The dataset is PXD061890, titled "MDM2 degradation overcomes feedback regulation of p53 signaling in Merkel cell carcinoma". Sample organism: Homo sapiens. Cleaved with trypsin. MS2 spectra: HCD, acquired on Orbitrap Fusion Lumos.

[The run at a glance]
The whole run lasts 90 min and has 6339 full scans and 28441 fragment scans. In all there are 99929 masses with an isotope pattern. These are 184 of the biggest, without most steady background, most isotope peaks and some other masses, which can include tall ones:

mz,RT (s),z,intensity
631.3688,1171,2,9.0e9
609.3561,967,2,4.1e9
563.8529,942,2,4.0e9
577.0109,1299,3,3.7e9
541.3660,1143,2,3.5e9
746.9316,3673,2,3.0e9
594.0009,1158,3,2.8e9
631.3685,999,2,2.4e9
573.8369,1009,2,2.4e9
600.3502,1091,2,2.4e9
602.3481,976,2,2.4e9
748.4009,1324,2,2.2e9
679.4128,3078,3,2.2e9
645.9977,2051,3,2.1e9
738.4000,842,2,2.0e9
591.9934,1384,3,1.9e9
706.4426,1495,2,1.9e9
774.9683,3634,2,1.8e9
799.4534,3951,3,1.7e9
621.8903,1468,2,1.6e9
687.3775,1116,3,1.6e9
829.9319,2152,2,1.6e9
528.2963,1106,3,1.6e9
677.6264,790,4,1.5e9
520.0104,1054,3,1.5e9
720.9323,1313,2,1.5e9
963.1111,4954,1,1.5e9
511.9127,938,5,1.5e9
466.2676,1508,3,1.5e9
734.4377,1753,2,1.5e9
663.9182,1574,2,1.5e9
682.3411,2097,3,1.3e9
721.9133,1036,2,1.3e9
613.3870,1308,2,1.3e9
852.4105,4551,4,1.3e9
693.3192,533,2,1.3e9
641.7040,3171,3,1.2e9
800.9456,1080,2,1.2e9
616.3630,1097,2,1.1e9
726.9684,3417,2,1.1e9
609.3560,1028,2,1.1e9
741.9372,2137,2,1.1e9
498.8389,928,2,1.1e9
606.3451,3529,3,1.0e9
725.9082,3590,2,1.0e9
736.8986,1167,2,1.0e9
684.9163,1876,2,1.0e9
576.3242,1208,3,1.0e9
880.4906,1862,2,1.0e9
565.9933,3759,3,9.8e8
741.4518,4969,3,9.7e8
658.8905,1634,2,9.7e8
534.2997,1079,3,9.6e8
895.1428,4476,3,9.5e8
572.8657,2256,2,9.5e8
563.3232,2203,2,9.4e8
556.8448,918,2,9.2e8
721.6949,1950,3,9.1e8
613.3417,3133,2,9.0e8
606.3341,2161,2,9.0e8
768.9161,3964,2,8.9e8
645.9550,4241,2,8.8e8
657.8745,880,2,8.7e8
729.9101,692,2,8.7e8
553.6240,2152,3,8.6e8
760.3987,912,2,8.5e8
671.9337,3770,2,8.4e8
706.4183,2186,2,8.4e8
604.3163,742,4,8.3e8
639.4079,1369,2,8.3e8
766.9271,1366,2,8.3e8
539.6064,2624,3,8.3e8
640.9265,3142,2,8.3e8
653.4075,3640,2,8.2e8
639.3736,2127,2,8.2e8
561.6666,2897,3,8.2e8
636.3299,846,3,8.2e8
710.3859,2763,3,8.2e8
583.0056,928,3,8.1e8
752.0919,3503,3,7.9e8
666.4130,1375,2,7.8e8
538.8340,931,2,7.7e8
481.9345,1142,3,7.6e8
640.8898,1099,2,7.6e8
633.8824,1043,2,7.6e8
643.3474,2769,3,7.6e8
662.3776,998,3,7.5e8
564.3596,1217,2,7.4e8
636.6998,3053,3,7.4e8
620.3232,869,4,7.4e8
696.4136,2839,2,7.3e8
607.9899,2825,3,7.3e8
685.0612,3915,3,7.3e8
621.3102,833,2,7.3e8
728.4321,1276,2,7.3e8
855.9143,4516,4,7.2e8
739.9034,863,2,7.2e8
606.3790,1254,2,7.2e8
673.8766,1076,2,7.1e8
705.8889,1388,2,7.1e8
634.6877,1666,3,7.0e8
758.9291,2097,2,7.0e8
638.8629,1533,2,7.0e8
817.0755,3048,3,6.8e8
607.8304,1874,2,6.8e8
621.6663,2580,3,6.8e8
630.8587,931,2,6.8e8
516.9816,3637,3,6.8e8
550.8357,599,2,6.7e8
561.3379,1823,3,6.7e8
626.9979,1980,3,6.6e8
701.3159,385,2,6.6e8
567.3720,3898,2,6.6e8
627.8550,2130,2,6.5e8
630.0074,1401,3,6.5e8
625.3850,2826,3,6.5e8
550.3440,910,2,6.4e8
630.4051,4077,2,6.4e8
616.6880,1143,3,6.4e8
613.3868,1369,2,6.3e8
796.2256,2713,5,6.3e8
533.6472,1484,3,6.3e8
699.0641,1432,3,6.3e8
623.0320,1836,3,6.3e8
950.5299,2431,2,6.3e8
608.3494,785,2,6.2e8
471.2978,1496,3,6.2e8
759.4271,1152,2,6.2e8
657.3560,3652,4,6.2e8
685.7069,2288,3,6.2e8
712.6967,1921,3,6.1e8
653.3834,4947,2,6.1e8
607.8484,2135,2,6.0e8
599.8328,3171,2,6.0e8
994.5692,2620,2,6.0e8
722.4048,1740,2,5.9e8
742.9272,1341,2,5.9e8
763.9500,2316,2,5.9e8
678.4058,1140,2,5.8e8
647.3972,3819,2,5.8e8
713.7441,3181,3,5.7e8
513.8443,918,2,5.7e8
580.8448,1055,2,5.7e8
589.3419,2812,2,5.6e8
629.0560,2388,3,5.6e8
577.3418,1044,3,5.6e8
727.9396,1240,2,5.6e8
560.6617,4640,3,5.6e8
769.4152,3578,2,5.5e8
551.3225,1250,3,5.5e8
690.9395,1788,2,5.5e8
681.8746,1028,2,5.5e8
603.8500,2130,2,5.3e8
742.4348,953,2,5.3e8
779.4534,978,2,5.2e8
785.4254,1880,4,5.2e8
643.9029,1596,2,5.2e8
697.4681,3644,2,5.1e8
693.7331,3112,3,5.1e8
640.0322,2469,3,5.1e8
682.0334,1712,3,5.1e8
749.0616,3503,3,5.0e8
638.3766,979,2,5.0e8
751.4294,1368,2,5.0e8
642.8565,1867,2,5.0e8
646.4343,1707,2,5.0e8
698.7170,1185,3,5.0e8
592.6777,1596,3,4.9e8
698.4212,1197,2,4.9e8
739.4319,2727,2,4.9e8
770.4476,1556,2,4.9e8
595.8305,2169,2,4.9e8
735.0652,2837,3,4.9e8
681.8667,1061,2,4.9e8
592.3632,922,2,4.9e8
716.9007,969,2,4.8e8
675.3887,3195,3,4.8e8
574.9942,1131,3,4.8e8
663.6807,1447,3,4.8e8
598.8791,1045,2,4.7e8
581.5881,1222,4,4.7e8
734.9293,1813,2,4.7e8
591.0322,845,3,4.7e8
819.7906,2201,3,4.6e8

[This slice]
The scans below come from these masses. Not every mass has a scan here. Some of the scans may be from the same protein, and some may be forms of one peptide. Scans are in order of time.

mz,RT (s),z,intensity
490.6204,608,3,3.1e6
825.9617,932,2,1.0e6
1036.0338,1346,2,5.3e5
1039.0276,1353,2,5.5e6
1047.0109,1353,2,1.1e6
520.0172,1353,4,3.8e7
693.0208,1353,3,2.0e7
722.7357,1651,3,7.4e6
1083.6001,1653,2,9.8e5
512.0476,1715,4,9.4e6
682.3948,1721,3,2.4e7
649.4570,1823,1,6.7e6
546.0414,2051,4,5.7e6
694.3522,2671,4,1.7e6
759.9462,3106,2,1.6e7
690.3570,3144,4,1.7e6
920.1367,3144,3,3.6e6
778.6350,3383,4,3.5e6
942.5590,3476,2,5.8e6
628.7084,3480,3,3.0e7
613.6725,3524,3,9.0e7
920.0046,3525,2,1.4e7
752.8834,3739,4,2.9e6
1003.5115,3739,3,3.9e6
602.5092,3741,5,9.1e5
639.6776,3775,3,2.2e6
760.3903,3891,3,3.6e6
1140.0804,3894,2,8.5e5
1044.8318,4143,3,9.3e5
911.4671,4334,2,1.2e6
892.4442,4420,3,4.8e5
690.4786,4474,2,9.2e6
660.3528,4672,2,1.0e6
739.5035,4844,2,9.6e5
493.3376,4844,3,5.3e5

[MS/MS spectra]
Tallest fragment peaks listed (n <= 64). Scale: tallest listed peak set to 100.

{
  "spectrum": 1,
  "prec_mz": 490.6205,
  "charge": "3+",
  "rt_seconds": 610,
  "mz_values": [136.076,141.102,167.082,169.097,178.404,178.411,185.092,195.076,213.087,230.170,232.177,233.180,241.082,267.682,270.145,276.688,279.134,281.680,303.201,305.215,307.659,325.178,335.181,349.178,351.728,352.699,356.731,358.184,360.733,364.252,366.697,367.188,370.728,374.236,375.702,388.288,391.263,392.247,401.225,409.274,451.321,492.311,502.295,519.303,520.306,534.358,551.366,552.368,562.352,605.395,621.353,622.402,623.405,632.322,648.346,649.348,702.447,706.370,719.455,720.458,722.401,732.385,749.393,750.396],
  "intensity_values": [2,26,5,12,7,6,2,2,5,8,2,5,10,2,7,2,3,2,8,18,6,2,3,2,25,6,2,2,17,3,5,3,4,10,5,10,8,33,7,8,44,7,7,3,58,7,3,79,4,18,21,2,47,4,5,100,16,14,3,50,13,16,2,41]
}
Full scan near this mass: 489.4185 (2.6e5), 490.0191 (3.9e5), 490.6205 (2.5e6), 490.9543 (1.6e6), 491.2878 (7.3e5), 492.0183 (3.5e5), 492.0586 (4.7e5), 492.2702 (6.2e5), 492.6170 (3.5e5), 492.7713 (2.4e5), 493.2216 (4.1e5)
Fragment assignments: {"y1": 451.321, "y2": 552.368, "y2^2": 276.688, "y3": 623.405, "y4": 720.458, "y4^2": 360.733, "b1": 392.247, "b2": 520.306, "b3": 649.348, "b4": 750.396, "y2-18": 534.358, "y2-18^2": 267.682, "y3-18": 605.395, "y3-18^2": 303.201, "y4-18": 702.447, "y4-18^2": 351.728, "b2-18": 502.295, "b3-17": 632.322, "b4-18": 732.385, "a1": 364.252, "a2": 492.311, "a3": 621.353, "a4": 722.401, "internal PA-28": 141.102, "internal PA": 169.097, "internal TPA": 270.145, "intact tag": 305.215}
Leading candidate: (+304.21)-SQETPATK(+304.21) 0.99
Source protein: U1 small nuclear ribonucleoprotein A (SNRPA, P09012)

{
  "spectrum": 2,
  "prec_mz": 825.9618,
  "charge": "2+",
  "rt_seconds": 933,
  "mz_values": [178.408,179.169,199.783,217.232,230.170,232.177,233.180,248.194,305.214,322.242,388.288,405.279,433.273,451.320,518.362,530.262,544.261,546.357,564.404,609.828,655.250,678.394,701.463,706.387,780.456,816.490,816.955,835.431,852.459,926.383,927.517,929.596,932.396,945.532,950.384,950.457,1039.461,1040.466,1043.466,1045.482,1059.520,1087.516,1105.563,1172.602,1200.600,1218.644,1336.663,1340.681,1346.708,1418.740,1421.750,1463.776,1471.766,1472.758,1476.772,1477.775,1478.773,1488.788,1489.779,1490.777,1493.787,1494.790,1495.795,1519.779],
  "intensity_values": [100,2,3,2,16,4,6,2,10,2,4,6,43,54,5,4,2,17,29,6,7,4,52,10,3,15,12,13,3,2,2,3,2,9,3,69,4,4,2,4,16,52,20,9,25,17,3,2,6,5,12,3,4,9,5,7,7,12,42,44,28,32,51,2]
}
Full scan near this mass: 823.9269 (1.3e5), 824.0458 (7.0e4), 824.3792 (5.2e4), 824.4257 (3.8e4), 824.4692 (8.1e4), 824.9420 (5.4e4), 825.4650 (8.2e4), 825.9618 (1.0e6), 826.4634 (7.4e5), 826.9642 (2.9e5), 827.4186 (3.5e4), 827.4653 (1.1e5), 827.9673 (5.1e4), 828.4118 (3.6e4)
Fragment assignments: {"y1": 451.320, "y2": 564.404, "y3": 701.463, "y4": 816.490, "y5": 945.532, "y6": 1105.563, "y7": 1218.644, "y7^2": 609.828, "b1": 433.273, "b2": 546.357, "b3": 706.387, "b4": 835.431, "b5": 950.457, "b6": 1087.516, "b6^2": 544.261, "b7": 1200.600, "y5-18": 927.517, "a1": 405.279, "a2": 518.362, "a3": 678.394, "a6": 1059.520, "a7": 1172.602, "precursor-18^2": 816.955, "intact tag": 305.214}
Leading candidate: (+304.21)-QIC(+57.02)EDHIK(+304.21) 0.99
Source protein: Cullin-4B (CUL4B, Q13620)

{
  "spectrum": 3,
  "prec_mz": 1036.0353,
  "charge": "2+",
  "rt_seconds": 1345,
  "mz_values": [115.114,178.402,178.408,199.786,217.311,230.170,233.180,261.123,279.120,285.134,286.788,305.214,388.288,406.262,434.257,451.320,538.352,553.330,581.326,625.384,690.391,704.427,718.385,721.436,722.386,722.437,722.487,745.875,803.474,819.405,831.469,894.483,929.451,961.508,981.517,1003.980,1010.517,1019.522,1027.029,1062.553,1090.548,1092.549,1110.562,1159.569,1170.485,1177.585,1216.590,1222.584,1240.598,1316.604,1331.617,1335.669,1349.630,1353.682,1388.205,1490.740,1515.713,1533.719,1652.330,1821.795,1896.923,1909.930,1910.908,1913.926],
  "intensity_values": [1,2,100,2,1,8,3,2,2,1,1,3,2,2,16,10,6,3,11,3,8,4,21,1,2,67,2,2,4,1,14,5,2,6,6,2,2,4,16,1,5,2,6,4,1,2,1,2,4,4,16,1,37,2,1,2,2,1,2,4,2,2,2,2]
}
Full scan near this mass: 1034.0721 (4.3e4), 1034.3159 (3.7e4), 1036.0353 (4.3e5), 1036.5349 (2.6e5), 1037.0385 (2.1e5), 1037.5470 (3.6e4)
Fragment assignments: -
Leading candidate: unidentified

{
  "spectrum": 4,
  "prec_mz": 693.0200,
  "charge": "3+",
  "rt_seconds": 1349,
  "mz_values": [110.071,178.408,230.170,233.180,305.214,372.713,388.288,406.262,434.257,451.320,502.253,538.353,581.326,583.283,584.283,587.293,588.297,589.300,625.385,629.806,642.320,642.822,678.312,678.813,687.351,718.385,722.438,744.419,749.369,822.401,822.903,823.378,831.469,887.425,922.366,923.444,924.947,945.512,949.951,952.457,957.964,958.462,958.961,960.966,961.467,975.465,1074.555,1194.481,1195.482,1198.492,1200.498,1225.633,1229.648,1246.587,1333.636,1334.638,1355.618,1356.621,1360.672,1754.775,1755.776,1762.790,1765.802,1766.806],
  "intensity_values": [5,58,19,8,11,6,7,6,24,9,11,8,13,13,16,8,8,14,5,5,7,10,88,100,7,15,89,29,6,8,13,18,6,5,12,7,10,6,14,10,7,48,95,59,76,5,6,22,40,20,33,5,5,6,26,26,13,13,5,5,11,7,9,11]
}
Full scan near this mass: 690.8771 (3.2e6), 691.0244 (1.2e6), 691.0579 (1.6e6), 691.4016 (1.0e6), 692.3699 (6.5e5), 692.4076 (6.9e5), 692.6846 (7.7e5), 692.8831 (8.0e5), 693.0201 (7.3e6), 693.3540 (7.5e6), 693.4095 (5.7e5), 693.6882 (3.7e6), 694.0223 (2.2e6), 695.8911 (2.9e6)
Fragment assignments: {"y1": 451.320, "y2": 538.353, "y3": 625.385, "y4": 722.438, "y7^2": 502.253, "y9": 1246.587, "y12^2": 822.401, "b1": 434.257, "b2": 581.326, "b3": 718.385, "b4": 831.469, "b5": 945.512, "b6": 1074.555, "b9": 1355.618, "b9^2": 678.312, "a1": 406.262, "precursor-17^3": 687.351, "H immonium": 110.071, "intact tag": 305.214, "b9^2 isotope": 678.813, "y12^2 isotope": 822.903, "b9 isotope": 1356.621}
Leading candidate: (+304.21)-EFHLNESGDPSSK(+304.21) plus a sodium ion in place of a proton (+21.982 Da), site not determined 0.90
Source protein: Protein SET (SET, Q01105) (or a close relative)

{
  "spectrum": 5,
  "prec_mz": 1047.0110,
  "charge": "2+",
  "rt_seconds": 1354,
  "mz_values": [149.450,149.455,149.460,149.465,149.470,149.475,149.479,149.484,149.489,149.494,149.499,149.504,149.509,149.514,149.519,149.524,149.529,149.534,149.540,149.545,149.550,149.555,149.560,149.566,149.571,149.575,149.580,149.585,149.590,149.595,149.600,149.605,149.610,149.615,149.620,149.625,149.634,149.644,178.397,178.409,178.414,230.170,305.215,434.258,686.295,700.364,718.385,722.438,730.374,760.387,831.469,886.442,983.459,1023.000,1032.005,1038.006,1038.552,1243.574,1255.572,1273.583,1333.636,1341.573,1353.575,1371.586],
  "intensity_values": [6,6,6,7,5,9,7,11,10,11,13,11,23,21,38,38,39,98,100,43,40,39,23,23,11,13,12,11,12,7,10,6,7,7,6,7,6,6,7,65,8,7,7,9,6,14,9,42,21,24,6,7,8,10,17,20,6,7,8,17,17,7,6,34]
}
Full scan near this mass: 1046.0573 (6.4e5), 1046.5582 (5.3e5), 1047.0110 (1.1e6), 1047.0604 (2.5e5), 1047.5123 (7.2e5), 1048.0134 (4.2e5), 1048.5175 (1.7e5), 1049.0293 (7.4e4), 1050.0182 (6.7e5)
Fragment assignments: {"y4": 722.438, "b1": 434.258, "b3": 718.385, "b4": 831.469, "b9": 1371.586, "b9^2": 686.295, "b9-18": 1353.575, "precursor-18^2": 1038.006, "intact tag": 305.215}
Leading candidate: (+304.21)-EFHLNESGDPSSK(+304.21), carrying a calcium ion in place of two protons (+37.947 Da) at an undetermined site 0.35
Source protein: Protein SET (SET, Q01105) (or a close relative), if the peptide is right

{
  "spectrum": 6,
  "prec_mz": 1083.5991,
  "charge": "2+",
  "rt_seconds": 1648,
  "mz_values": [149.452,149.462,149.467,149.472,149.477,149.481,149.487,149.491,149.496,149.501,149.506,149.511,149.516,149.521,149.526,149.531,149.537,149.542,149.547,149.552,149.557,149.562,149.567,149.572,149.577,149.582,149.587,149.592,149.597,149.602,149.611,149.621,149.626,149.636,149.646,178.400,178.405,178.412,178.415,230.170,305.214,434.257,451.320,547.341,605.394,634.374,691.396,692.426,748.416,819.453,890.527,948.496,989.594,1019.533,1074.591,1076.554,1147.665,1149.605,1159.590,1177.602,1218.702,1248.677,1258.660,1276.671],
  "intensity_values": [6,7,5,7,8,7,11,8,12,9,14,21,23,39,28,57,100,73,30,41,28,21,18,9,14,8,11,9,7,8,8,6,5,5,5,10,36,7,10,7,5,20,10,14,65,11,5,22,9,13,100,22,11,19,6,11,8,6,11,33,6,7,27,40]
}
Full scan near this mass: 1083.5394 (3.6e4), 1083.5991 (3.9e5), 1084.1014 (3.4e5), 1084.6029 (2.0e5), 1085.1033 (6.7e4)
Fragment assignments: {"y1": 451.320, "y3": 605.394, "y4": 692.426, "y6": 890.527, "y7": 989.594, "y9": 1147.665, "y10": 1218.702, "b1": 434.257, "b2": 547.341, "b3": 634.374, "b4": 691.396, "b5": 748.416, "b6": 819.453, "b7": 948.496, "b8": 1019.533, "b9": 1076.554, "b10": 1177.602, "b11": 1276.671, "b10-18": 1159.590, "b11-18": 1258.660, "a10": 1149.605, "a11": 1248.677, "precursor-18^2": 1074.591, "intact tag": 305.214}
Leading candidate: (+304.21)-ELSGGAEAGTVPTSPGK(+304.21) 0.99
Source protein: Ras GTPase-activating protein 4 (RASA4, O43374) (or a close relative)

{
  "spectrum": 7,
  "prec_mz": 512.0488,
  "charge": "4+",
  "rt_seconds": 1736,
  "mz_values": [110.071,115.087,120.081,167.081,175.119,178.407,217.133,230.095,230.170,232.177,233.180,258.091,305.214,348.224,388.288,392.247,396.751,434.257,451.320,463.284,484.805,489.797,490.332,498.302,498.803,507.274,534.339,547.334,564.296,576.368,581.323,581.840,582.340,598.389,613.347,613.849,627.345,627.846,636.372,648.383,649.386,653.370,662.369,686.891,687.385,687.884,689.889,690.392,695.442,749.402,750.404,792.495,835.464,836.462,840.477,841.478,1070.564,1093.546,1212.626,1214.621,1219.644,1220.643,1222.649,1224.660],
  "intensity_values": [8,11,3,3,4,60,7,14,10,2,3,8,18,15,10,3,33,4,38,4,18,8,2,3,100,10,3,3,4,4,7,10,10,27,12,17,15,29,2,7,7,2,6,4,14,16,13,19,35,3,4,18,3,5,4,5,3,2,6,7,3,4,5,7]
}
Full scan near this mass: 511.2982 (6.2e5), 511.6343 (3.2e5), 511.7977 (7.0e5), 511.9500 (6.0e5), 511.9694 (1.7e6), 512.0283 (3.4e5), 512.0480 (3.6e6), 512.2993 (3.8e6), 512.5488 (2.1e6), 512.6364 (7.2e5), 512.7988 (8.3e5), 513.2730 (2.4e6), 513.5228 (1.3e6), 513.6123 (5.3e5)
Fragment assignments: {"y1": 451.320, "y2": 598.389, "y3": 695.442, "y3^2": 348.224, "y4": 792.495, "y4^2": 396.751, "b1": 392.247, "b2": 507.274, "b3": 564.296, "b4^2": 498.803, "b5^2": 547.334, "b6^2": 627.345, "b4-18^2": 489.797, "internal PC(+57.02)-28": 230.095, "internal PC(+57.02)": 258.091, "internal GK(+304.21)": 490.332, "internal K(+304.21)PC(+57.02)": 690.392, "F immonium": 120.081, "intact tag": 305.214}
Leading candidate: (+304.21)-SDGK(+304.21)PC(+57.02)PPFK(+304.21) 0.99
Source protein: Replication factor C subunit 4 (RFC4, P35249)

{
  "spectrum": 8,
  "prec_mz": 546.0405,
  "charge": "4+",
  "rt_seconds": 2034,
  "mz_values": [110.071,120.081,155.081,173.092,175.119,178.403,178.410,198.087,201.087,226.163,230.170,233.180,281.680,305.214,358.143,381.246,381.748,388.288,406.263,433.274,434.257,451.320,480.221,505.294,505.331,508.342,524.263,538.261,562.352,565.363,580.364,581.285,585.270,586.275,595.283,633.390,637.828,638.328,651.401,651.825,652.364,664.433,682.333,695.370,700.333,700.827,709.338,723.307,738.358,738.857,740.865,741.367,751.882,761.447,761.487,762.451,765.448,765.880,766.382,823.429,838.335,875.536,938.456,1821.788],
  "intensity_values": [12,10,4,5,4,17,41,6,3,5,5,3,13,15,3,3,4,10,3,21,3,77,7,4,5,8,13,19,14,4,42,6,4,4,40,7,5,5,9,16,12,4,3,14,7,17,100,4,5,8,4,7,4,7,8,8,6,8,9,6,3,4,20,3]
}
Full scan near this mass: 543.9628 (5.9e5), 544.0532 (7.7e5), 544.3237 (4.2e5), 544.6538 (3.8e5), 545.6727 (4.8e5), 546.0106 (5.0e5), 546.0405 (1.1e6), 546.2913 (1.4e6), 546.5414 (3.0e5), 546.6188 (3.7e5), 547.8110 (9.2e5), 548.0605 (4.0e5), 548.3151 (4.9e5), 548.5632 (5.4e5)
Fragment assignments: {"y1": 451.320, "y1^2": 226.163, "y2": 580.364, "y3": 651.401, "b1": 433.274, "b3": 695.370, "b4": 823.429, "b5": 938.456, "b6^2": 538.261, "b7^2": 595.283, "b8^2": 651.825, "b9^2": 709.338, "b10^2": 765.880, "y2-18": 562.352, "y2-18^2": 281.680, "y3-18": 633.390, "b7-18^2": 586.275, "b9-18^2": 700.333, "b9-17^2": 700.827, "internal AE-28": 173.092, "internal AE": 201.087, "internal DHNL": 480.221, "H immonium": 110.071, "F immonium": 120.081, "intact tag": 305.214, "b10^2 isotope": 766.382}
Leading candidate: (+304.21)-QFDQDHNLDLAEK(+304.21) 0.99
Source protein: Rho GTPase-activating protein 35 (ARHGAP35, Q9NRY4)

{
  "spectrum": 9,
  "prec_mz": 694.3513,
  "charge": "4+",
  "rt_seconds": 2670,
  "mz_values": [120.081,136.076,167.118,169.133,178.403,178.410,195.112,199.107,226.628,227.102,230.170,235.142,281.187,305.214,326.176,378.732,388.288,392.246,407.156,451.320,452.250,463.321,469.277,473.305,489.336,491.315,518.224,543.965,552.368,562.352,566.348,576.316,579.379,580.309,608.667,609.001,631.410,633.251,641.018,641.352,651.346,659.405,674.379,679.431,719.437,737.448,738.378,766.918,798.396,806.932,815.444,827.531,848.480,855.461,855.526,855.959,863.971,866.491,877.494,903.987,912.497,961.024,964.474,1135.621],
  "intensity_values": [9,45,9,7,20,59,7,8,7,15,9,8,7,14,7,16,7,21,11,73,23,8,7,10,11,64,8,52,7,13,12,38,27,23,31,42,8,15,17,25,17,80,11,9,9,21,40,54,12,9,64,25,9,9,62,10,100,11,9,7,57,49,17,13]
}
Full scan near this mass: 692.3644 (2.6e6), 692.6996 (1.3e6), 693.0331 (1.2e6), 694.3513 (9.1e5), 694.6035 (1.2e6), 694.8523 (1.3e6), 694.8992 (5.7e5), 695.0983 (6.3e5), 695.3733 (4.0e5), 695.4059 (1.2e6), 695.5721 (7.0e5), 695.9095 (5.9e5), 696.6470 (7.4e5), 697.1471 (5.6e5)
Fragment assignments: {"y1": 451.320, "y2": 579.379, "y4": 737.448, "y5": 866.491, "b1": 452.250, "b2": 580.309, "b3": 651.346, "b4": 738.378, "b6": 964.474, "y2-17": 562.352, "y4-18": 719.437, "y5-18": 848.480, "b4-64": 674.379, "internal YQD": 407.156, "internal PEYQ": 518.224, "internal PEYQD": 633.251, "Y immonium": 136.076, "intact tag": 305.214}
Leading candidate: (+304.21)-M(+15.99)QASPEYQDYVYLEGTQK(+304.21) 0.99
Source protein: Rho GTPase-activating protein 35 (ARHGAP35, Q9NRY4)

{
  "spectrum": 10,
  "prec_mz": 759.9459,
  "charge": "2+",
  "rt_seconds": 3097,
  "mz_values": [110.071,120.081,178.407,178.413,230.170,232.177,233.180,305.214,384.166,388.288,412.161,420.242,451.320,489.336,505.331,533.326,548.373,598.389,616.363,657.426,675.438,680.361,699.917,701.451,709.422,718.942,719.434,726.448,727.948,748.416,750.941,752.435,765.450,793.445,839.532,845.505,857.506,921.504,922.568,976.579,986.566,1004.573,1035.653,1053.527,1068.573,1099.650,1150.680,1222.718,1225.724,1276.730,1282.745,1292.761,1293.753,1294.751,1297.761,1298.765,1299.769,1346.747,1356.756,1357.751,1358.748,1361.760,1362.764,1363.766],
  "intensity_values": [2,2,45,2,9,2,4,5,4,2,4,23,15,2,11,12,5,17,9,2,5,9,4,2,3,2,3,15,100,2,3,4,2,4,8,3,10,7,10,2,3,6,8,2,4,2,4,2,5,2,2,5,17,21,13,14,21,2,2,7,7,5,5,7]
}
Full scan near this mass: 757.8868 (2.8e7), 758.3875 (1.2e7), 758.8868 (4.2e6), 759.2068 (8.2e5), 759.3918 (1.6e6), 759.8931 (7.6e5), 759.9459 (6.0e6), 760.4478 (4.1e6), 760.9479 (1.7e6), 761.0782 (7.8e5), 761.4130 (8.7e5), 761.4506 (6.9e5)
Fragment assignments: {"y1": 451.320, "y2": 598.389, "y3": 726.448, "y4": 839.532, "y5": 986.566, "y6": 1099.650, "b1": 420.242, "b2": 533.326, "b3": 680.361, "b4": 793.445, "b5": 921.504, "b6": 1068.573, "y3-17": 709.422, "y5-64": 922.568, "y6-64": 1035.653, "b3-64": 616.363, "b5-64": 857.506, "b6-64": 1004.573, "a2": 505.331, "a4": 765.450, "precursor-64^2": 727.948, "precursor-18^2": 750.941, "F immonium": 120.081, "intact tag": 305.214}
Leading candidate: (+304.21)-DIM(+15.99)IQFK(+304.21) 0.99
Source protein: Cullin-4B (CUL4B, Q13620)

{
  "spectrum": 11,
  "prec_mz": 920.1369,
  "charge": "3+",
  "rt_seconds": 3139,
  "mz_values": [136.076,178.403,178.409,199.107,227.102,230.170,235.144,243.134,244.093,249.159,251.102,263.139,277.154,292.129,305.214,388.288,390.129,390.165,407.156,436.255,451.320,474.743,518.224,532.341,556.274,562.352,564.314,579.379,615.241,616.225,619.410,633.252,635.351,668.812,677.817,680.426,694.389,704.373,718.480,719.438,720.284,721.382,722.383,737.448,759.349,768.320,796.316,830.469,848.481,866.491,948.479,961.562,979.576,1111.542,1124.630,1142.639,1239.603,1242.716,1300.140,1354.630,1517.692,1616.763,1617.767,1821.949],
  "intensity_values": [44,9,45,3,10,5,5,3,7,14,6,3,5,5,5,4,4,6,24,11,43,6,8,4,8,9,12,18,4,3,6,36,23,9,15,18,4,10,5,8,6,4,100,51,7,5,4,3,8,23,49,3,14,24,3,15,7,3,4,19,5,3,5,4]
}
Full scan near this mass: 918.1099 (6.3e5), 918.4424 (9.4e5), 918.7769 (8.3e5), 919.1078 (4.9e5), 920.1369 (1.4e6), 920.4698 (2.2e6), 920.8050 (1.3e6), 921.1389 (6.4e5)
Against scan 9, this peptide measures about 15.99 Da lighter. Shared peaks include scan 9's y1, y2, y4 and y5. Moved by the same mass: scan 9's b1 to 436.255, b2 to 564.314, b3 to 635.351, b4 to 722.383, b6 to 948.479.
Fragment assignments: {"y1": 451.320, "y2": 579.379, "y3": 680.426, "y4": 737.448, "y5": 866.491, "y6": 979.576, "y7": 1142.639, "b1": 436.255, "b2": 564.314, "b3": 635.351, "b4": 722.383, "b6": 948.479, "b7": 1111.542, "b8": 1239.603, "b9": 1354.630, "b10": 1517.692, "b11": 1616.763, "y2-17": 562.352, "y4-18": 719.438, "y5-18": 848.481, "y6-18": 961.562, "y7-18": 1124.630, "b4-18": 704.373, "a4": 694.389, "internal PE-28": 199.107, "internal PE": 227.102, "internal YV-28": 235.144, "internal LE": 243.134, "internal QD": 244.093, "internal YL-28": 249.159, "internal YV": 263.139, "internal YL": 277.154, "internal YQ": 292.129, "internal PEY": 390.165, "internal YQD": 407.156, "internal PEYQ": 518.224, "internal PEYQD": 633.252, "internal PEYQDY": 796.316, "Y immonium": 136.076, "intact tag": 305.214, "b11 isotope": 1617.767}
Leading candidate: (+304.21)-MQASPEYQDYVYLEGTQK(+304.21) 0.99
Source protein: Rho GTPase-activating protein 35 (ARHGAP35, Q9NRY4)

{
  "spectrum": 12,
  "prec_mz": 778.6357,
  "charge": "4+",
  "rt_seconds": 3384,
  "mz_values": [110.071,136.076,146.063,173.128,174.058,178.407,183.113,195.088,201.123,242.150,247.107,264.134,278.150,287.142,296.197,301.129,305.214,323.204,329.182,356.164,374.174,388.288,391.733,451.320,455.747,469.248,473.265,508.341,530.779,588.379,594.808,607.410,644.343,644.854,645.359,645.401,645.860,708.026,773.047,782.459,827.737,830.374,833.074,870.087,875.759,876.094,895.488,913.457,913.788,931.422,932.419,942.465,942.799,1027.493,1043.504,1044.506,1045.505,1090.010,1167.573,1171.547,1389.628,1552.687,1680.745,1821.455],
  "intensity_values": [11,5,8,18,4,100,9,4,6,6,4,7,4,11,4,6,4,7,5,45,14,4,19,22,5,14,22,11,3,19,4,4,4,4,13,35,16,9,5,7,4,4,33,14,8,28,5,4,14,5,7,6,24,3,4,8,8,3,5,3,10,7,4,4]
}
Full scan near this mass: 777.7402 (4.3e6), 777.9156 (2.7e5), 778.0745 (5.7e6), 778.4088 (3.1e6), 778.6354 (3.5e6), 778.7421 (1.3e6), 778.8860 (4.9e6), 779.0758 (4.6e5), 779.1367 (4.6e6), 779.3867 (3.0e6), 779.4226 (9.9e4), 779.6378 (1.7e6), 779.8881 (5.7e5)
Fragment assignments: {"y1": 451.320, "y2": 588.379, "y3": 645.401, "y3^2": 323.204, "y4": 782.459, "y4^2": 391.733, "y5^2": 473.265, "y6^2": 530.779, "y7^2": 594.808, "y8^2": 644.343, "y15^3": 708.026, "y17^2": 1167.573, "y18^3": 833.074, "y19^3": 875.759, "y20^3": 913.457, "y21^3": 942.465, "b1": 174.058, "b2": 287.142, "b3": 374.174, "b3-18": 356.164, "b4-18": 469.248, "a1": 146.063, "internal LS-28": 173.128, "internal LS-18": 183.113, "internal HG": 195.088, "internal LS": 201.123, "internal LQ": 242.150, "internal YH": 301.129, "internal SLQ": 329.182, "H immonium": 110.071, "Y immonium": 136.076, "intact tag": 305.214}
Leading candidate: (+42.01)-MLSLQYPDVYRDETAVQDYHGHK(+304.21) 0.99
Source protein: Prolyl endopeptidase (PREP, P48147)

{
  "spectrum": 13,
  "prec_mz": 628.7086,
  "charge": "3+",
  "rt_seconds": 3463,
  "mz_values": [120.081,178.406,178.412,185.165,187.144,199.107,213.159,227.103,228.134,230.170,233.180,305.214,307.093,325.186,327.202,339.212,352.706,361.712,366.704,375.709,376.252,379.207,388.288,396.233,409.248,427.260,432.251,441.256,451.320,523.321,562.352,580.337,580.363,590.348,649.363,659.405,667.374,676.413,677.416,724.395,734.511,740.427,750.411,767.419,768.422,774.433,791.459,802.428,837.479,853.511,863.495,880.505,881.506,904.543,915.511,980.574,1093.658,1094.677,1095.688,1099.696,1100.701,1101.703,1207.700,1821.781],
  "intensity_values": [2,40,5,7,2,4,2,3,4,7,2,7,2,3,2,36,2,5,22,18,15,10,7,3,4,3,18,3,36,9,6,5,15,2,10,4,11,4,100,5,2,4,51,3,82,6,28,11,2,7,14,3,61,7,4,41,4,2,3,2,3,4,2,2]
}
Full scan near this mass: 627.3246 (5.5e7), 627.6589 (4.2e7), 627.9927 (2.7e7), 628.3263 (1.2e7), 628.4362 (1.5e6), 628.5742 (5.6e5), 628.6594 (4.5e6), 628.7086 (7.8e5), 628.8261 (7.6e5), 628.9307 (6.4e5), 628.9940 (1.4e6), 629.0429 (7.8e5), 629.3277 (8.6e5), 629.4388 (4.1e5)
Fragment assignments: {"y1": 451.320, "y2": 580.363, "y3": 677.416, "y3^2": 339.212, "y4": 791.459, "y4^2": 396.233, "y5": 904.543, "b1": 376.252, "b2": 523.321, "b3": 580.337, "b4": 667.374, "b5": 768.422, "b6": 881.506, "b7": 980.574, "b8": 1093.658, "b9": 1207.700, "y2-18": 562.352, "y3-18": 659.405, "y4-17": 774.433, "b4-18": 649.363, "b5-18": 750.411, "b6-18": 863.495, "a5": 740.427, "a6": 853.511, "internal IV-28": 185.165, "internal PE-28": 199.107, "internal IV": 213.159, "internal PE": 227.103, "internal IN": 228.134, "internal INP": 325.186, "internal VIN": 327.202, "F immonium": 120.081, "intact tag": 305.214}
Leading candidate: (+304.21)-AFGSTIVINPEK(+304.21) 0.99
Source protein: Cullin-4B (CUL4B, Q13620)

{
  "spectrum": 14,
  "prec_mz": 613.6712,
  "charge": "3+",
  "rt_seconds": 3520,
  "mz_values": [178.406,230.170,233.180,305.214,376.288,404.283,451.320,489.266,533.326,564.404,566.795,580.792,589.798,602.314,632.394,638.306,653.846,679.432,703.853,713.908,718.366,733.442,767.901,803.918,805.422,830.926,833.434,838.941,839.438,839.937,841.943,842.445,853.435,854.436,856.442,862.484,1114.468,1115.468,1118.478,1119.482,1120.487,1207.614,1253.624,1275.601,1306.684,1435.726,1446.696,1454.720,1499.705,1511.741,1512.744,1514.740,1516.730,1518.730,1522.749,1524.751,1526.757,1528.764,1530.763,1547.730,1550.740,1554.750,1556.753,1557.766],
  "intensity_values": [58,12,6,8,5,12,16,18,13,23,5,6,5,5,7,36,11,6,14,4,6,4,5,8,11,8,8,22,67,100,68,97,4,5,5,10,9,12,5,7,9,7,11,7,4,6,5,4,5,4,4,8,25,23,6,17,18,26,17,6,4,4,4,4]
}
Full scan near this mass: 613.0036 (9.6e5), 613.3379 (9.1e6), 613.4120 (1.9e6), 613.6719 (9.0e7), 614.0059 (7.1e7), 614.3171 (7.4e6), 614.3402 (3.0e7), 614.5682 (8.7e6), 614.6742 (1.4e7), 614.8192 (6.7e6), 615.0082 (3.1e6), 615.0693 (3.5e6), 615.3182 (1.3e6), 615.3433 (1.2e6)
Fragment assignments: {"y1": 451.320, "y2": 564.404, "y3": 679.432, "y5^2": 489.266, "y7": 1207.614, "y8": 1306.684, "y8^2": 653.846, "y9": 1435.726, "y9^2": 718.366, "b1": 404.283, "b2": 533.326, "b3": 632.394, "b4": 733.442, "b5": 862.484, "b8": 1275.601, "a1": 376.288, "intact tag": 305.214}
Leading candidate: (+304.21)-VEVTEFEDIK(+304.21), carrying a sodium ion in place of a proton (+21.982 Da) at an undetermined site 0.90
Source protein: Protein SET (SET, Q01105) (or a close relative)

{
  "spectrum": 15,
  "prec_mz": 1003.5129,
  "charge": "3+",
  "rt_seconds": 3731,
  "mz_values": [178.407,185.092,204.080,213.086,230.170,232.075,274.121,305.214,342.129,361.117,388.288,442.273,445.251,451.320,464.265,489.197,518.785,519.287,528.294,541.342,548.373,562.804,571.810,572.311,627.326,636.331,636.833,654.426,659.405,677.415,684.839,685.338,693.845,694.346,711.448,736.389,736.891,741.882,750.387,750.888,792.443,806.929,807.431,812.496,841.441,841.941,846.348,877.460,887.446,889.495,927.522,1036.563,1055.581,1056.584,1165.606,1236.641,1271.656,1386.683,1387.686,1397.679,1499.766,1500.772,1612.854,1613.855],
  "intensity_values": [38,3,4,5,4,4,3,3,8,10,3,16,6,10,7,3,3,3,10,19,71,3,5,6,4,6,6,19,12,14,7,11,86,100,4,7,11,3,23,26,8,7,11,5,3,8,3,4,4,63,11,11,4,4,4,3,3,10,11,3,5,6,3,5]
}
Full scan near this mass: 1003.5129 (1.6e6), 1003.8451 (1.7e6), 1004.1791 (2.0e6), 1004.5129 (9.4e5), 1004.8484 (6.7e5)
Fragment assignments: {"y1": 451.320, "y2": 548.373, "y3": 677.415, "y4": 792.443, "y5": 889.495, "y5^2": 445.251, "y6": 1036.563, "y6^2": 518.785, "y7": 1165.606, "y8": 1236.641, "b1": 442.273, "b2": 541.342, "b3": 654.426, "b4": 711.448, "b5": 812.496, "b6": 927.522, "b6^2": 464.265, "b7": 1055.581, "b7^2": 528.294, "b8^2": 571.810, "b9": 1271.656, "b9^2": 636.331, "b10": 1386.683, "b10^2": 693.845, "b11": 1499.766, "b11^2": 750.387, "b12": 1612.854, "b12^2": 806.929, "y3-18": 659.405, "b7-18^2": 519.287, "b8-18^2": 562.804, "b9-18^2": 627.326, "b10-18^2": 684.839, "b10-17^2": 685.338, "internal PD-28": 185.092, "internal C(+57.02)A-28": 204.080, "internal PD": 213.086, "internal C(+57.02)A": 232.075, "internal LC(+57.02)": 274.121, "internal PDE": 342.129, "internal C(+57.02)AE": 361.117, "internal EFPD": 489.197, "intact tag": 305.214, "b8^2 isotope": 572.311, "b9^2 isotope": 636.833, "b10^2 isotope": 694.346, "b11^2 isotope": 750.888, "b12^2 isotope": 807.431, "b7 isotope": 1056.584, "b10 isotope": 1387.686, "b11 isotope": 1500.772, "b12 isotope": 1613.855}
Leading candidate: (+304.21)-HVLGTDQSEDILC(+57.02)AEFPDEPK(+304.21) 0.99
Source protein: Prolyl endopeptidase (PREP, P48147)

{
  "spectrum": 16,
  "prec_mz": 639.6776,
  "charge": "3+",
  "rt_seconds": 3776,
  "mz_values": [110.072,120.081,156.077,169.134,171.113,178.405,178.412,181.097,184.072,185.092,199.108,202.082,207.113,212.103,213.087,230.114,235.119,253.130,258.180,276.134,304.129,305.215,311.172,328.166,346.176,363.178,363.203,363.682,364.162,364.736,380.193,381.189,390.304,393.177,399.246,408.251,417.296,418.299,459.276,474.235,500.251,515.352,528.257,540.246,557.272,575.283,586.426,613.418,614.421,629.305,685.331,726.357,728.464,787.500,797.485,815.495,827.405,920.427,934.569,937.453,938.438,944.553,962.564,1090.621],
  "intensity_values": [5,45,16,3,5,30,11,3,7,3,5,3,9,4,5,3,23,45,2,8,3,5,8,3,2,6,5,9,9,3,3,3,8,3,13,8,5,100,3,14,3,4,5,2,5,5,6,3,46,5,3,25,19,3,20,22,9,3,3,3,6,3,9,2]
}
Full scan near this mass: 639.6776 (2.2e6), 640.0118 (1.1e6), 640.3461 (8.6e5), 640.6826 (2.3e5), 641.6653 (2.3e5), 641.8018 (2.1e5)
Fragment assignments: {"y1": 156.077, "y2": 253.130, "y3": 381.189, "y4": 528.257, "y5": 629.305, "y6": 726.357, "y6^2": 363.682, "y7": 827.405, "b1": 418.299, "b2": 515.352, "b3": 614.421, "b4": 728.464, "b5": 815.495, "b6": 962.564, "b7": 1090.621, "y2-18": 235.119, "y3-18": 363.178, "y3-17": 364.162, "y8-18": 937.453, "y8-17": 938.438, "b5-18": 797.485, "b6-18": 944.553, "a1": 390.304, "a3": 586.426, "a5": 787.500, "a6": 934.569, "internal TP-28": 171.113, "internal TP-18": 181.097, "internal NS-18": 184.072, "internal TP": 199.108, "internal NS": 202.082, "internal QT-18": 212.103, "internal QT": 230.114, "internal FQ": 276.134, "internal PVN": 311.172, "internal PTF-18": 328.166, "internal PTF": 346.176, "internal FQTP": 474.235, "H immonium": 110.072, "F immonium": 120.081, "intact tag": 305.215}
Leading candidate: (+304.21)-LPVNSFQTPTFQPH 0.99
Source protein: Rho GTPase-activating protein 35 (ARHGAP35, Q9NRY4)

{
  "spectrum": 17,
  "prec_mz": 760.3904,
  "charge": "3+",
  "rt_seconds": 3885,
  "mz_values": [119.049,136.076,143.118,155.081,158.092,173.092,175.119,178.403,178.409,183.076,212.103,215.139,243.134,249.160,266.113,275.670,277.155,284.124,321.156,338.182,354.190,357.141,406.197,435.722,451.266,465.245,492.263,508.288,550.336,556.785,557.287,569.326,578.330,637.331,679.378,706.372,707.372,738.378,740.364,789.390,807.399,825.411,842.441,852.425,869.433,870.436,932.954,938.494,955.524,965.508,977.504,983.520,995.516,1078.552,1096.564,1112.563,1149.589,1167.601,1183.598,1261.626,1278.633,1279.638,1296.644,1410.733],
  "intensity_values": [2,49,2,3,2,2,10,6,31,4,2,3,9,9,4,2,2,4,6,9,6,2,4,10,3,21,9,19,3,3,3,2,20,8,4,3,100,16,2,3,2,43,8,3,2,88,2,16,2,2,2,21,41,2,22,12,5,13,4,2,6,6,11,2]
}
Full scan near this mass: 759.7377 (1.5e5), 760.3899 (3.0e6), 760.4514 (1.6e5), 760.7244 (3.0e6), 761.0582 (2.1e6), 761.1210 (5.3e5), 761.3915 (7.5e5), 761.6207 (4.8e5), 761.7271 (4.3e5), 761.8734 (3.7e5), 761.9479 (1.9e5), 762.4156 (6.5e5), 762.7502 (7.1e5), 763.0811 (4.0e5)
Fragment assignments: {"y1": 175.119, "y2": 338.182, "y3": 451.266, "y4": 508.288, "y5": 637.331, "y6": 738.378, "y7": 825.411, "y8": 938.494, "y9": 995.516, "y10": 1096.564, "y11": 1167.601, "y12": 1296.644, "b1": 465.245, "b2": 578.330, "b3": 707.372, "b4": 870.436, "b5": 983.520, "b6": 1112.563, "b7": 1183.598, "y1-17": 158.092, "y2-17": 321.156, "y7-18": 807.399, "y9-18": 977.504, "y10-18": 1078.552, "y11-18": 1149.589, "y12-18": 1278.633, "b4-18": 852.425, "b5-18": 965.508, "a2": 550.336, "a3": 679.378, "a4": 842.441, "a5": 955.524, "internal AT-18": 155.081, "internal AT": 173.092, "internal IE-28": 215.139, "internal IE": 243.134, "internal YI-28": 249.160, "internal YI": 277.155, "internal IEY": 406.197, "Y immonium": 136.076, "y12-18 isotope": 1279.638}
Leading candidate: (+304.21)-C(+57.02)IEYIEATGLSTEGIYR 0.99
Source protein: Rho GTPase-activating protein 35 (ARHGAP35, Q9NRY4)

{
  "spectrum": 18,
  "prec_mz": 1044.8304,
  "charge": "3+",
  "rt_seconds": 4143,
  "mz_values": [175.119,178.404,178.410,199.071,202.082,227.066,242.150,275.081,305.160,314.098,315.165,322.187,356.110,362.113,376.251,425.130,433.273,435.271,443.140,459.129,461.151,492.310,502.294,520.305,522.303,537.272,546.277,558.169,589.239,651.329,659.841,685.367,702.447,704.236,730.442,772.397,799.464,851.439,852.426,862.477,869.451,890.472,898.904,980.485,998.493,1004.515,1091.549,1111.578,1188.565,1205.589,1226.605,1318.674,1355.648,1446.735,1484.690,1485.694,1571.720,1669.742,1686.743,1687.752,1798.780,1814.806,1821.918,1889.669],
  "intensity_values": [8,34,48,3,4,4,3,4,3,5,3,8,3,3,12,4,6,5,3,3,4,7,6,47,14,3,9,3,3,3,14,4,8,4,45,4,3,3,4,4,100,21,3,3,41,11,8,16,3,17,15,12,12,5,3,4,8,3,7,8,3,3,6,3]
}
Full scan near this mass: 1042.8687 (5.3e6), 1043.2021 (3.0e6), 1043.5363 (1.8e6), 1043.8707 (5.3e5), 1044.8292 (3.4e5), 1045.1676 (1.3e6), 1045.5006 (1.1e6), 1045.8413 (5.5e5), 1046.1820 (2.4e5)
Fragment assignments: {"y1": 175.119, "y2": 322.187, "y3": 435.271, "y4": 522.303, "y5": 685.367, "y6": 772.397, "y7": 869.451, "y8": 998.493, "y9": 1111.578, "y10": 1226.605, "y11": 1355.648, "y12": 1484.690, "y13": 1571.720, "y14": 1686.743, "y15": 1814.806, "b1": 376.251, "b2": 433.273, "b3": 520.305, "b5": 730.442, "b6": 890.472, "b7": 1004.515, "b8": 1091.549, "b9": 1205.589, "b10": 1318.674, "b11": 1446.735, "y2-17": 305.160, "y7-18": 851.439, "y7-17": 852.426, "y8-18": 980.485, "y15-18^2": 898.904, "b3-18": 502.294, "b9-17": 1188.565, "a3": 492.310, "a5": 702.447, "a6": 862.477, "internal NS": 202.082, "internal LQ": 242.150, "internal C(+57.02)N": 275.081, "internal SNL": 315.165, "internal C(+57.02)NS": 362.113, "internal DSEE": 461.151, "y12 isotope": 1485.694, "y14 isotope": 1687.752}
Leading candidate: (+304.21)-AGSPLC(+57.02)NSNLQDSEEDIEPSYSLFR 0.99
Source protein: Rho GTPase-activating protein 35 (ARHGAP35, Q9NRY4)

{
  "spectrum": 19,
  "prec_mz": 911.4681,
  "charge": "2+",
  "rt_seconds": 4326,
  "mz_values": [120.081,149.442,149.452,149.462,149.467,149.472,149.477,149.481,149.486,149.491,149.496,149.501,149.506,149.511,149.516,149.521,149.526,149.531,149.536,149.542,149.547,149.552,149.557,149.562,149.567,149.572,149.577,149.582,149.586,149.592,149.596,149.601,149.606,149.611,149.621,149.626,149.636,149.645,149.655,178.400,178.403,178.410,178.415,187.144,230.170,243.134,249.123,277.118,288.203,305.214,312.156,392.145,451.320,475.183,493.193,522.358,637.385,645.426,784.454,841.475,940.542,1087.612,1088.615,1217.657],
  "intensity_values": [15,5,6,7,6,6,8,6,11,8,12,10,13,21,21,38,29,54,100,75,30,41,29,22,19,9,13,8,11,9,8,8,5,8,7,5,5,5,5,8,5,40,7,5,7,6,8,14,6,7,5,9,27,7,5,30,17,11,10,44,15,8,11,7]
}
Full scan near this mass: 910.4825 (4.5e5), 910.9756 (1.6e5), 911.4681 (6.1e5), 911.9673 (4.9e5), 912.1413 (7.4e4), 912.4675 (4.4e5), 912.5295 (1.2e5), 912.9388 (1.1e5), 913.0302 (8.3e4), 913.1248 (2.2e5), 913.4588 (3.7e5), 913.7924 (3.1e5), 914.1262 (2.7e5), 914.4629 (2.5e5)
Fragment assignments: {"y1": 451.320, "y2": 522.358, "y3": 637.385, "y4": 784.454, "y5": 841.475, "y6": 940.542, "y7": 1087.612, "b2": 277.118, "b3": 392.145, "b4": 493.193, "b4-18": 475.183, "a2": 249.123, "F immonium": 120.081, "intact tag": 305.214}
Leading candidate: FEDTLEFVGFDAK(+304.21) 0.99
Source protein: Cullin-4B (CUL4B, Q13620)

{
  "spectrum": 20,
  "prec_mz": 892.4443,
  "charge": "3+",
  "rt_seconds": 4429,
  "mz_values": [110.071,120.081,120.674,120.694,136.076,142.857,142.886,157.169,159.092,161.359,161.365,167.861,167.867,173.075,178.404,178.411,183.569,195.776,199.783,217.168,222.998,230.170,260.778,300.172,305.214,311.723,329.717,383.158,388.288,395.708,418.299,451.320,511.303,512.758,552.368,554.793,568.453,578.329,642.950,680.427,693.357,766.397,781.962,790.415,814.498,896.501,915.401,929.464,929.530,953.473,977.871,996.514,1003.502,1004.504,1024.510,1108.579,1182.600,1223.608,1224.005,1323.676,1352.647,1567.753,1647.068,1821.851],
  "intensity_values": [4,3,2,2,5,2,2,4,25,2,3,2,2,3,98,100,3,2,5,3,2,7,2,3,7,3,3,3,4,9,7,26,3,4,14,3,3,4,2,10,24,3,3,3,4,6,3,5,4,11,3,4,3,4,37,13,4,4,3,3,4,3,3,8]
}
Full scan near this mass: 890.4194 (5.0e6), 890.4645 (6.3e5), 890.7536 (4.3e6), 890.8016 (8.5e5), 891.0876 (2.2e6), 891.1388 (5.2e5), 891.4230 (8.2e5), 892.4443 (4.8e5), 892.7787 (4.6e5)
Fragment assignments: {"y1": 451.320, "y2": 552.368, "y3": 680.427, "y5": 896.501, "y7": 1108.579, "y7^2": 554.793, "y8": 1223.608, "y9": 1352.647, "b1": 418.299, "b2": 578.329, "b3": 693.357, "b4": 790.415, "b5": 953.473, "b6": 1024.510, "b8": 1323.676, "b10": 1567.753, "a6": 996.514, "Y immonium": 136.076, "W immonium": 159.092, "intact tag": 305.214}
Leading candidate: (+304.21)-IC(+57.02)DPYAWLEDPDSEQTK(+304.21) 0.99
Source protein: Prolyl endopeptidase (PREP, P48147)

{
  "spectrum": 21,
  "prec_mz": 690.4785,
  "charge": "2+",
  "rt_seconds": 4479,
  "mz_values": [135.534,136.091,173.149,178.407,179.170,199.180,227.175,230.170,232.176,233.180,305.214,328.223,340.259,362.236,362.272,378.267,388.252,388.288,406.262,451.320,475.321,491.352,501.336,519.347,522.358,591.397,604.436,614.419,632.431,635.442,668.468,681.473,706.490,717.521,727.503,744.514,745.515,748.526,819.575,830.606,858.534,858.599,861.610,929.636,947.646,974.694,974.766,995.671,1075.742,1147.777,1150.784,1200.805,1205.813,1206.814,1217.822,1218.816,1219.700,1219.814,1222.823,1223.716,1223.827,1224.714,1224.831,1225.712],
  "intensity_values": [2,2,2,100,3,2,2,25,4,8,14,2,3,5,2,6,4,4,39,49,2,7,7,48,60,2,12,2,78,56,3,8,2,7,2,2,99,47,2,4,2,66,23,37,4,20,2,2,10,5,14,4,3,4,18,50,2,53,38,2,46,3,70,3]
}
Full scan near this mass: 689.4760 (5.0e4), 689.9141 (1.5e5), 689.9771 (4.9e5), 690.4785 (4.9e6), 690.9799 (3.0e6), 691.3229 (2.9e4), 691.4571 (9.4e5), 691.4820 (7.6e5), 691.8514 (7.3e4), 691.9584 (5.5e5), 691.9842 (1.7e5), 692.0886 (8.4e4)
Fragment assignments: {"y1": 451.320, "y2": 522.358, "y3": 635.442, "y4": 748.526, "y5": 861.610, "y6": 974.694, "b1": 406.262, "b2": 519.347, "b3": 632.431, "b4": 745.515, "b5": 858.599, "b6": 929.636, "b2-18": 501.336, "b3-18": 614.419, "b4-18": 727.503, "a1": 378.267, "a2": 491.352, "a3": 604.436, "a4": 717.521, "a5": 830.606, "precursor-18^2": 681.473, "internal LL-28": 199.180, "internal LL": 227.175, "internal LLL": 340.259, "intact tag": 305.214}
Leading candidate: (+304.21)-TLLLLAK(+304.21) 0.99
Source protein: Ras GTPase-activating protein 4 (RASA4, O43374) (or a close relative)

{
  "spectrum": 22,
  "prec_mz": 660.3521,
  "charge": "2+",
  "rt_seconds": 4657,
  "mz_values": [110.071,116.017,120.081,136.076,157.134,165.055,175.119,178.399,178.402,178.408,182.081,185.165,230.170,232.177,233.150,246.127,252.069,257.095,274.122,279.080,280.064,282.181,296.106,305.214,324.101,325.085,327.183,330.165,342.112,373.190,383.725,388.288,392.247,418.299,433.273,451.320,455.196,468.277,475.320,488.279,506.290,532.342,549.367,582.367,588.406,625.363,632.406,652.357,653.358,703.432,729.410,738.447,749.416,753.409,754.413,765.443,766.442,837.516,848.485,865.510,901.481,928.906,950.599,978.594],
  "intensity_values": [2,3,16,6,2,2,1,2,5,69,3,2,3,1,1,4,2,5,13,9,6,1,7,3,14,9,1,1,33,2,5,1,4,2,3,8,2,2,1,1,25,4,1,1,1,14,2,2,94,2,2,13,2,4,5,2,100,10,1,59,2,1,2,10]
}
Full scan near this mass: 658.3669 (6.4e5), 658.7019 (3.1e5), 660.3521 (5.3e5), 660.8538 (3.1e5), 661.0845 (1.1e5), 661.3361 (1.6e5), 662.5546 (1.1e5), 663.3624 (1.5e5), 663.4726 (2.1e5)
Fragment assignments: {"y1": 182.081, "y2": 342.112, "y3": 455.196, "b1": 392.247, "b2": 506.290, "b3": 653.358, "b4": 766.442, "b5": 865.510, "b6": 978.594, "y2-18": 324.101, "b2-18": 488.279, "b4-17": 749.416, "b5-17": 848.485, "a3": 625.363, "a4": 738.447, "a5": 837.516, "a6": 950.599, "internal LC(+57.02)-28": 246.127, "internal LC(+57.02)": 274.122, "internal VLC(+57.02)": 373.190, "F immonium": 120.081, "Y immonium": 136.076, "intact tag": 305.214}
Leading candidate: (+304.21)-SNFLVLC(+57.02)Y 0.99
Source protein: Prolyl endopeptidase (PREP, P48147)

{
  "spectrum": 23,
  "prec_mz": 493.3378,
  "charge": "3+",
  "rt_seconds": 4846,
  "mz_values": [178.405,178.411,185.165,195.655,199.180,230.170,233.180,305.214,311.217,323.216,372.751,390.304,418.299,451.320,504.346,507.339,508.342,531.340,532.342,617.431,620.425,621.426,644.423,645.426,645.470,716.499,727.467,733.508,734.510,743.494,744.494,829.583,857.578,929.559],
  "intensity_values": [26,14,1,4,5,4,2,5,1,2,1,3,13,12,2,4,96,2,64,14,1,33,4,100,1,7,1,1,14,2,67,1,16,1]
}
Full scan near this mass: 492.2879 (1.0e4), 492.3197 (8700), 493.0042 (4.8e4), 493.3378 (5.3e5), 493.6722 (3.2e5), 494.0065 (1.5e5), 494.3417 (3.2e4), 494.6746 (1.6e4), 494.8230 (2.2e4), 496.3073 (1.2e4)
Fragment assignments: {"y1": 451.320, "y2": 508.342, "y3": 621.426, "y3^2": 311.217, "y4": 734.510, "b1": 418.299, "b2": 532.342, "b3": 645.426, "b4": 744.494, "b5": 857.578, "y4-18": 716.499, "b4-17": 727.467, "a1": 390.304, "a2": 504.346, "a3": 617.431, "a5": 829.583, "intact tag": 305.214}
Leading candidate: (+304.21)-INLVILGK(+304.21) 0.99
Source protein: Rho GTPase-activating protein 35 (ARHGAP35, Q9NRY4)

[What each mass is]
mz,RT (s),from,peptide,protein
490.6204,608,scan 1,(+304.21)-SQETPATK(+304.21),SNRPA
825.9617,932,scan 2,(+304.21)-QIC(+57.02)EDHIK(+304.21),CUL4B
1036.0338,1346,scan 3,unknown,-
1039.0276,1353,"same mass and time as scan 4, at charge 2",(+304.21)-EFHLNESGDPSSK(+304.21) with a sodium ion in place of a proton (+21.982 Da); the site is not settled,SET (or a close relative)
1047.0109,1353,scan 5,"(+304.21)-EFHLNESGDPSSK(+304.21), carrying a calcium ion in place of two protons (+37.947 Da) at an undetermined site (only a guess)","SET (or a close relative), if the peptide is right"
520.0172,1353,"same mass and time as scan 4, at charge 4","(+304.21)-EFHLNESGDPSSK(+304.21) and a sodium ion in place of a proton (+21.982 Da), position not fixed by the fragments",SET (or a close relative)
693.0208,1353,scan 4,"(+304.21)-EFHLNESGDPSSK(+304.21), carrying a sodium ion in place of a proton (+21.982 Da) at an undetermined site",SET (or a close relative)
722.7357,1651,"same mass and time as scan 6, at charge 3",(+304.21)-ELSGGAEAGTVPTSPGK(+304.21),RASA4 (or a close relative)
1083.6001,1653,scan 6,(+304.21)-ELSGGAEAGTVPTSPGK(+304.21),RASA4 (or a close relative)
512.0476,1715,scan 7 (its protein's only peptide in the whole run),(+304.21)-SDGK(+304.21)PC(+57.02)PPFK(+304.21),RFC4 (rests on one peptide)
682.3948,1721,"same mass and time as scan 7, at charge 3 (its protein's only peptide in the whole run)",(+304.21)-SDGK(+304.21)PC(+57.02)PPFK(+304.21),RFC4 (rests on one peptide)
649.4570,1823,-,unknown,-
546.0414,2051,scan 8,(+304.21)-QFDQDHNLDLAEK(+304.21),ARHGAP35
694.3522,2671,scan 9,(+304.21)-M(+15.99)QASPEYQDYVYLEGTQK(+304.21),ARHGAP35
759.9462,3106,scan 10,(+304.21)-DIM(+15.99)IQFK(+304.21),CUL4B
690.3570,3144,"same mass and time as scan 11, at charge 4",(+304.21)-MQASPEYQDYVYLEGTQK(+304.21),ARHGAP35
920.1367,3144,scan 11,(+304.21)-MQASPEYQDYVYLEGTQK(+304.21),ARHGAP35
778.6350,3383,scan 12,(+42.01)-MLSLQYPDVYRDETAVQDYHGHK(+304.21),PREP
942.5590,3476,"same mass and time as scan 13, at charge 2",(+304.21)-AFGSTIVINPEK(+304.21),CUL4B
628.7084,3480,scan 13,(+304.21)-AFGSTIVINPEK(+304.21),CUL4B
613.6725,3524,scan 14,(+304.21)-VEVTEFEDIK(+304.21) + a sodium ion in place of a proton (+21.982 Da) (site open),SET (or a close relative)
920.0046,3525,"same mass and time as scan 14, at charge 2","(+304.21)-VEVTEFEDIK(+304.21) and a sodium ion in place of a proton (+21.982 Da), position not fixed by the fragments",SET (or a close relative)
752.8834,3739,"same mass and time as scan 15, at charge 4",(+304.21)-HVLGTDQSEDILC(+57.02)AEFPDEPK(+304.21),PREP
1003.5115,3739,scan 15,(+304.21)-HVLGTDQSEDILC(+57.02)AEFPDEPK(+304.21),PREP
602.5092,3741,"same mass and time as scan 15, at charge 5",(+304.21)-HVLGTDQSEDILC(+57.02)AEFPDEPK(+304.21),PREP
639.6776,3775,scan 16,(+304.21)-LPVNSFQTPTFQPH,ARHGAP35
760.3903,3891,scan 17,(+304.21)-C(+57.02)IEYIEATGLSTEGIYR,ARHGAP35
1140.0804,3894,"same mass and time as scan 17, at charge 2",(+304.21)-C(+57.02)IEYIEATGLSTEGIYR,ARHGAP35
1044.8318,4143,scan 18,(+304.21)-AGSPLC(+57.02)NSNLQDSEEDIEPSYSLFR,ARHGAP35
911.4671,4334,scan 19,FEDTLEFVGFDAK(+304.21),CUL4B
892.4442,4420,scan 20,(+304.21)-IC(+57.02)DPYAWLEDPDSEQTK(+304.21),PREP
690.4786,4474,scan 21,(+304.21)-TLLLLAK(+304.21),RASA4 (or a close relative)
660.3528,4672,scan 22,(+304.21)-SNFLVLC(+57.02)Y,PREP
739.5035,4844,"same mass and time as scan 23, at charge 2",(+304.21)-INLVILGK(+304.21),ARHGAP35
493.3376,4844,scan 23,(+304.21)-INLVILGK(+304.21),ARHGAP35

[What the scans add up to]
- Scans 2, 10, 13 and 19: 4 peptides of Cullin-4B (CUL4B, Q13620). These scans cover residues 121-133, 262-269, 500-511 and 657-663 of its 913 residues.
- Scans 4 and 14: 2 peptides of Protein SET (SET, Q01105). These scans cover residues 123-132 and 155-167 of its 290 residues. Each could also come from a close relative. Scan 5 may belong here too.
- Scans 6 and 21: 2 peptides of Ras GTPase-activating protein 4 (RASA4, O43374). These scans cover residues 499-505 and 747-763 of its 803 residues. Each could also come from a close relative.
- Scans 8, 9, 11, 16, 17, 18 and 23: 6 peptides of Rho GTPase-activating protein 35 (ARHGAP35, Q9NRY4). These scans cover residues 299-316, 598-605, 646-659, 973-997, 1268-1284 and 1298-1310 of its 1499 residues.
- Scans 12, 15, 20 and 22: 4 peptides of Prolyl endopeptidase (PREP, P48147). These scans cover residues 1-40, 213-233 and 346-353 of its 710 residues.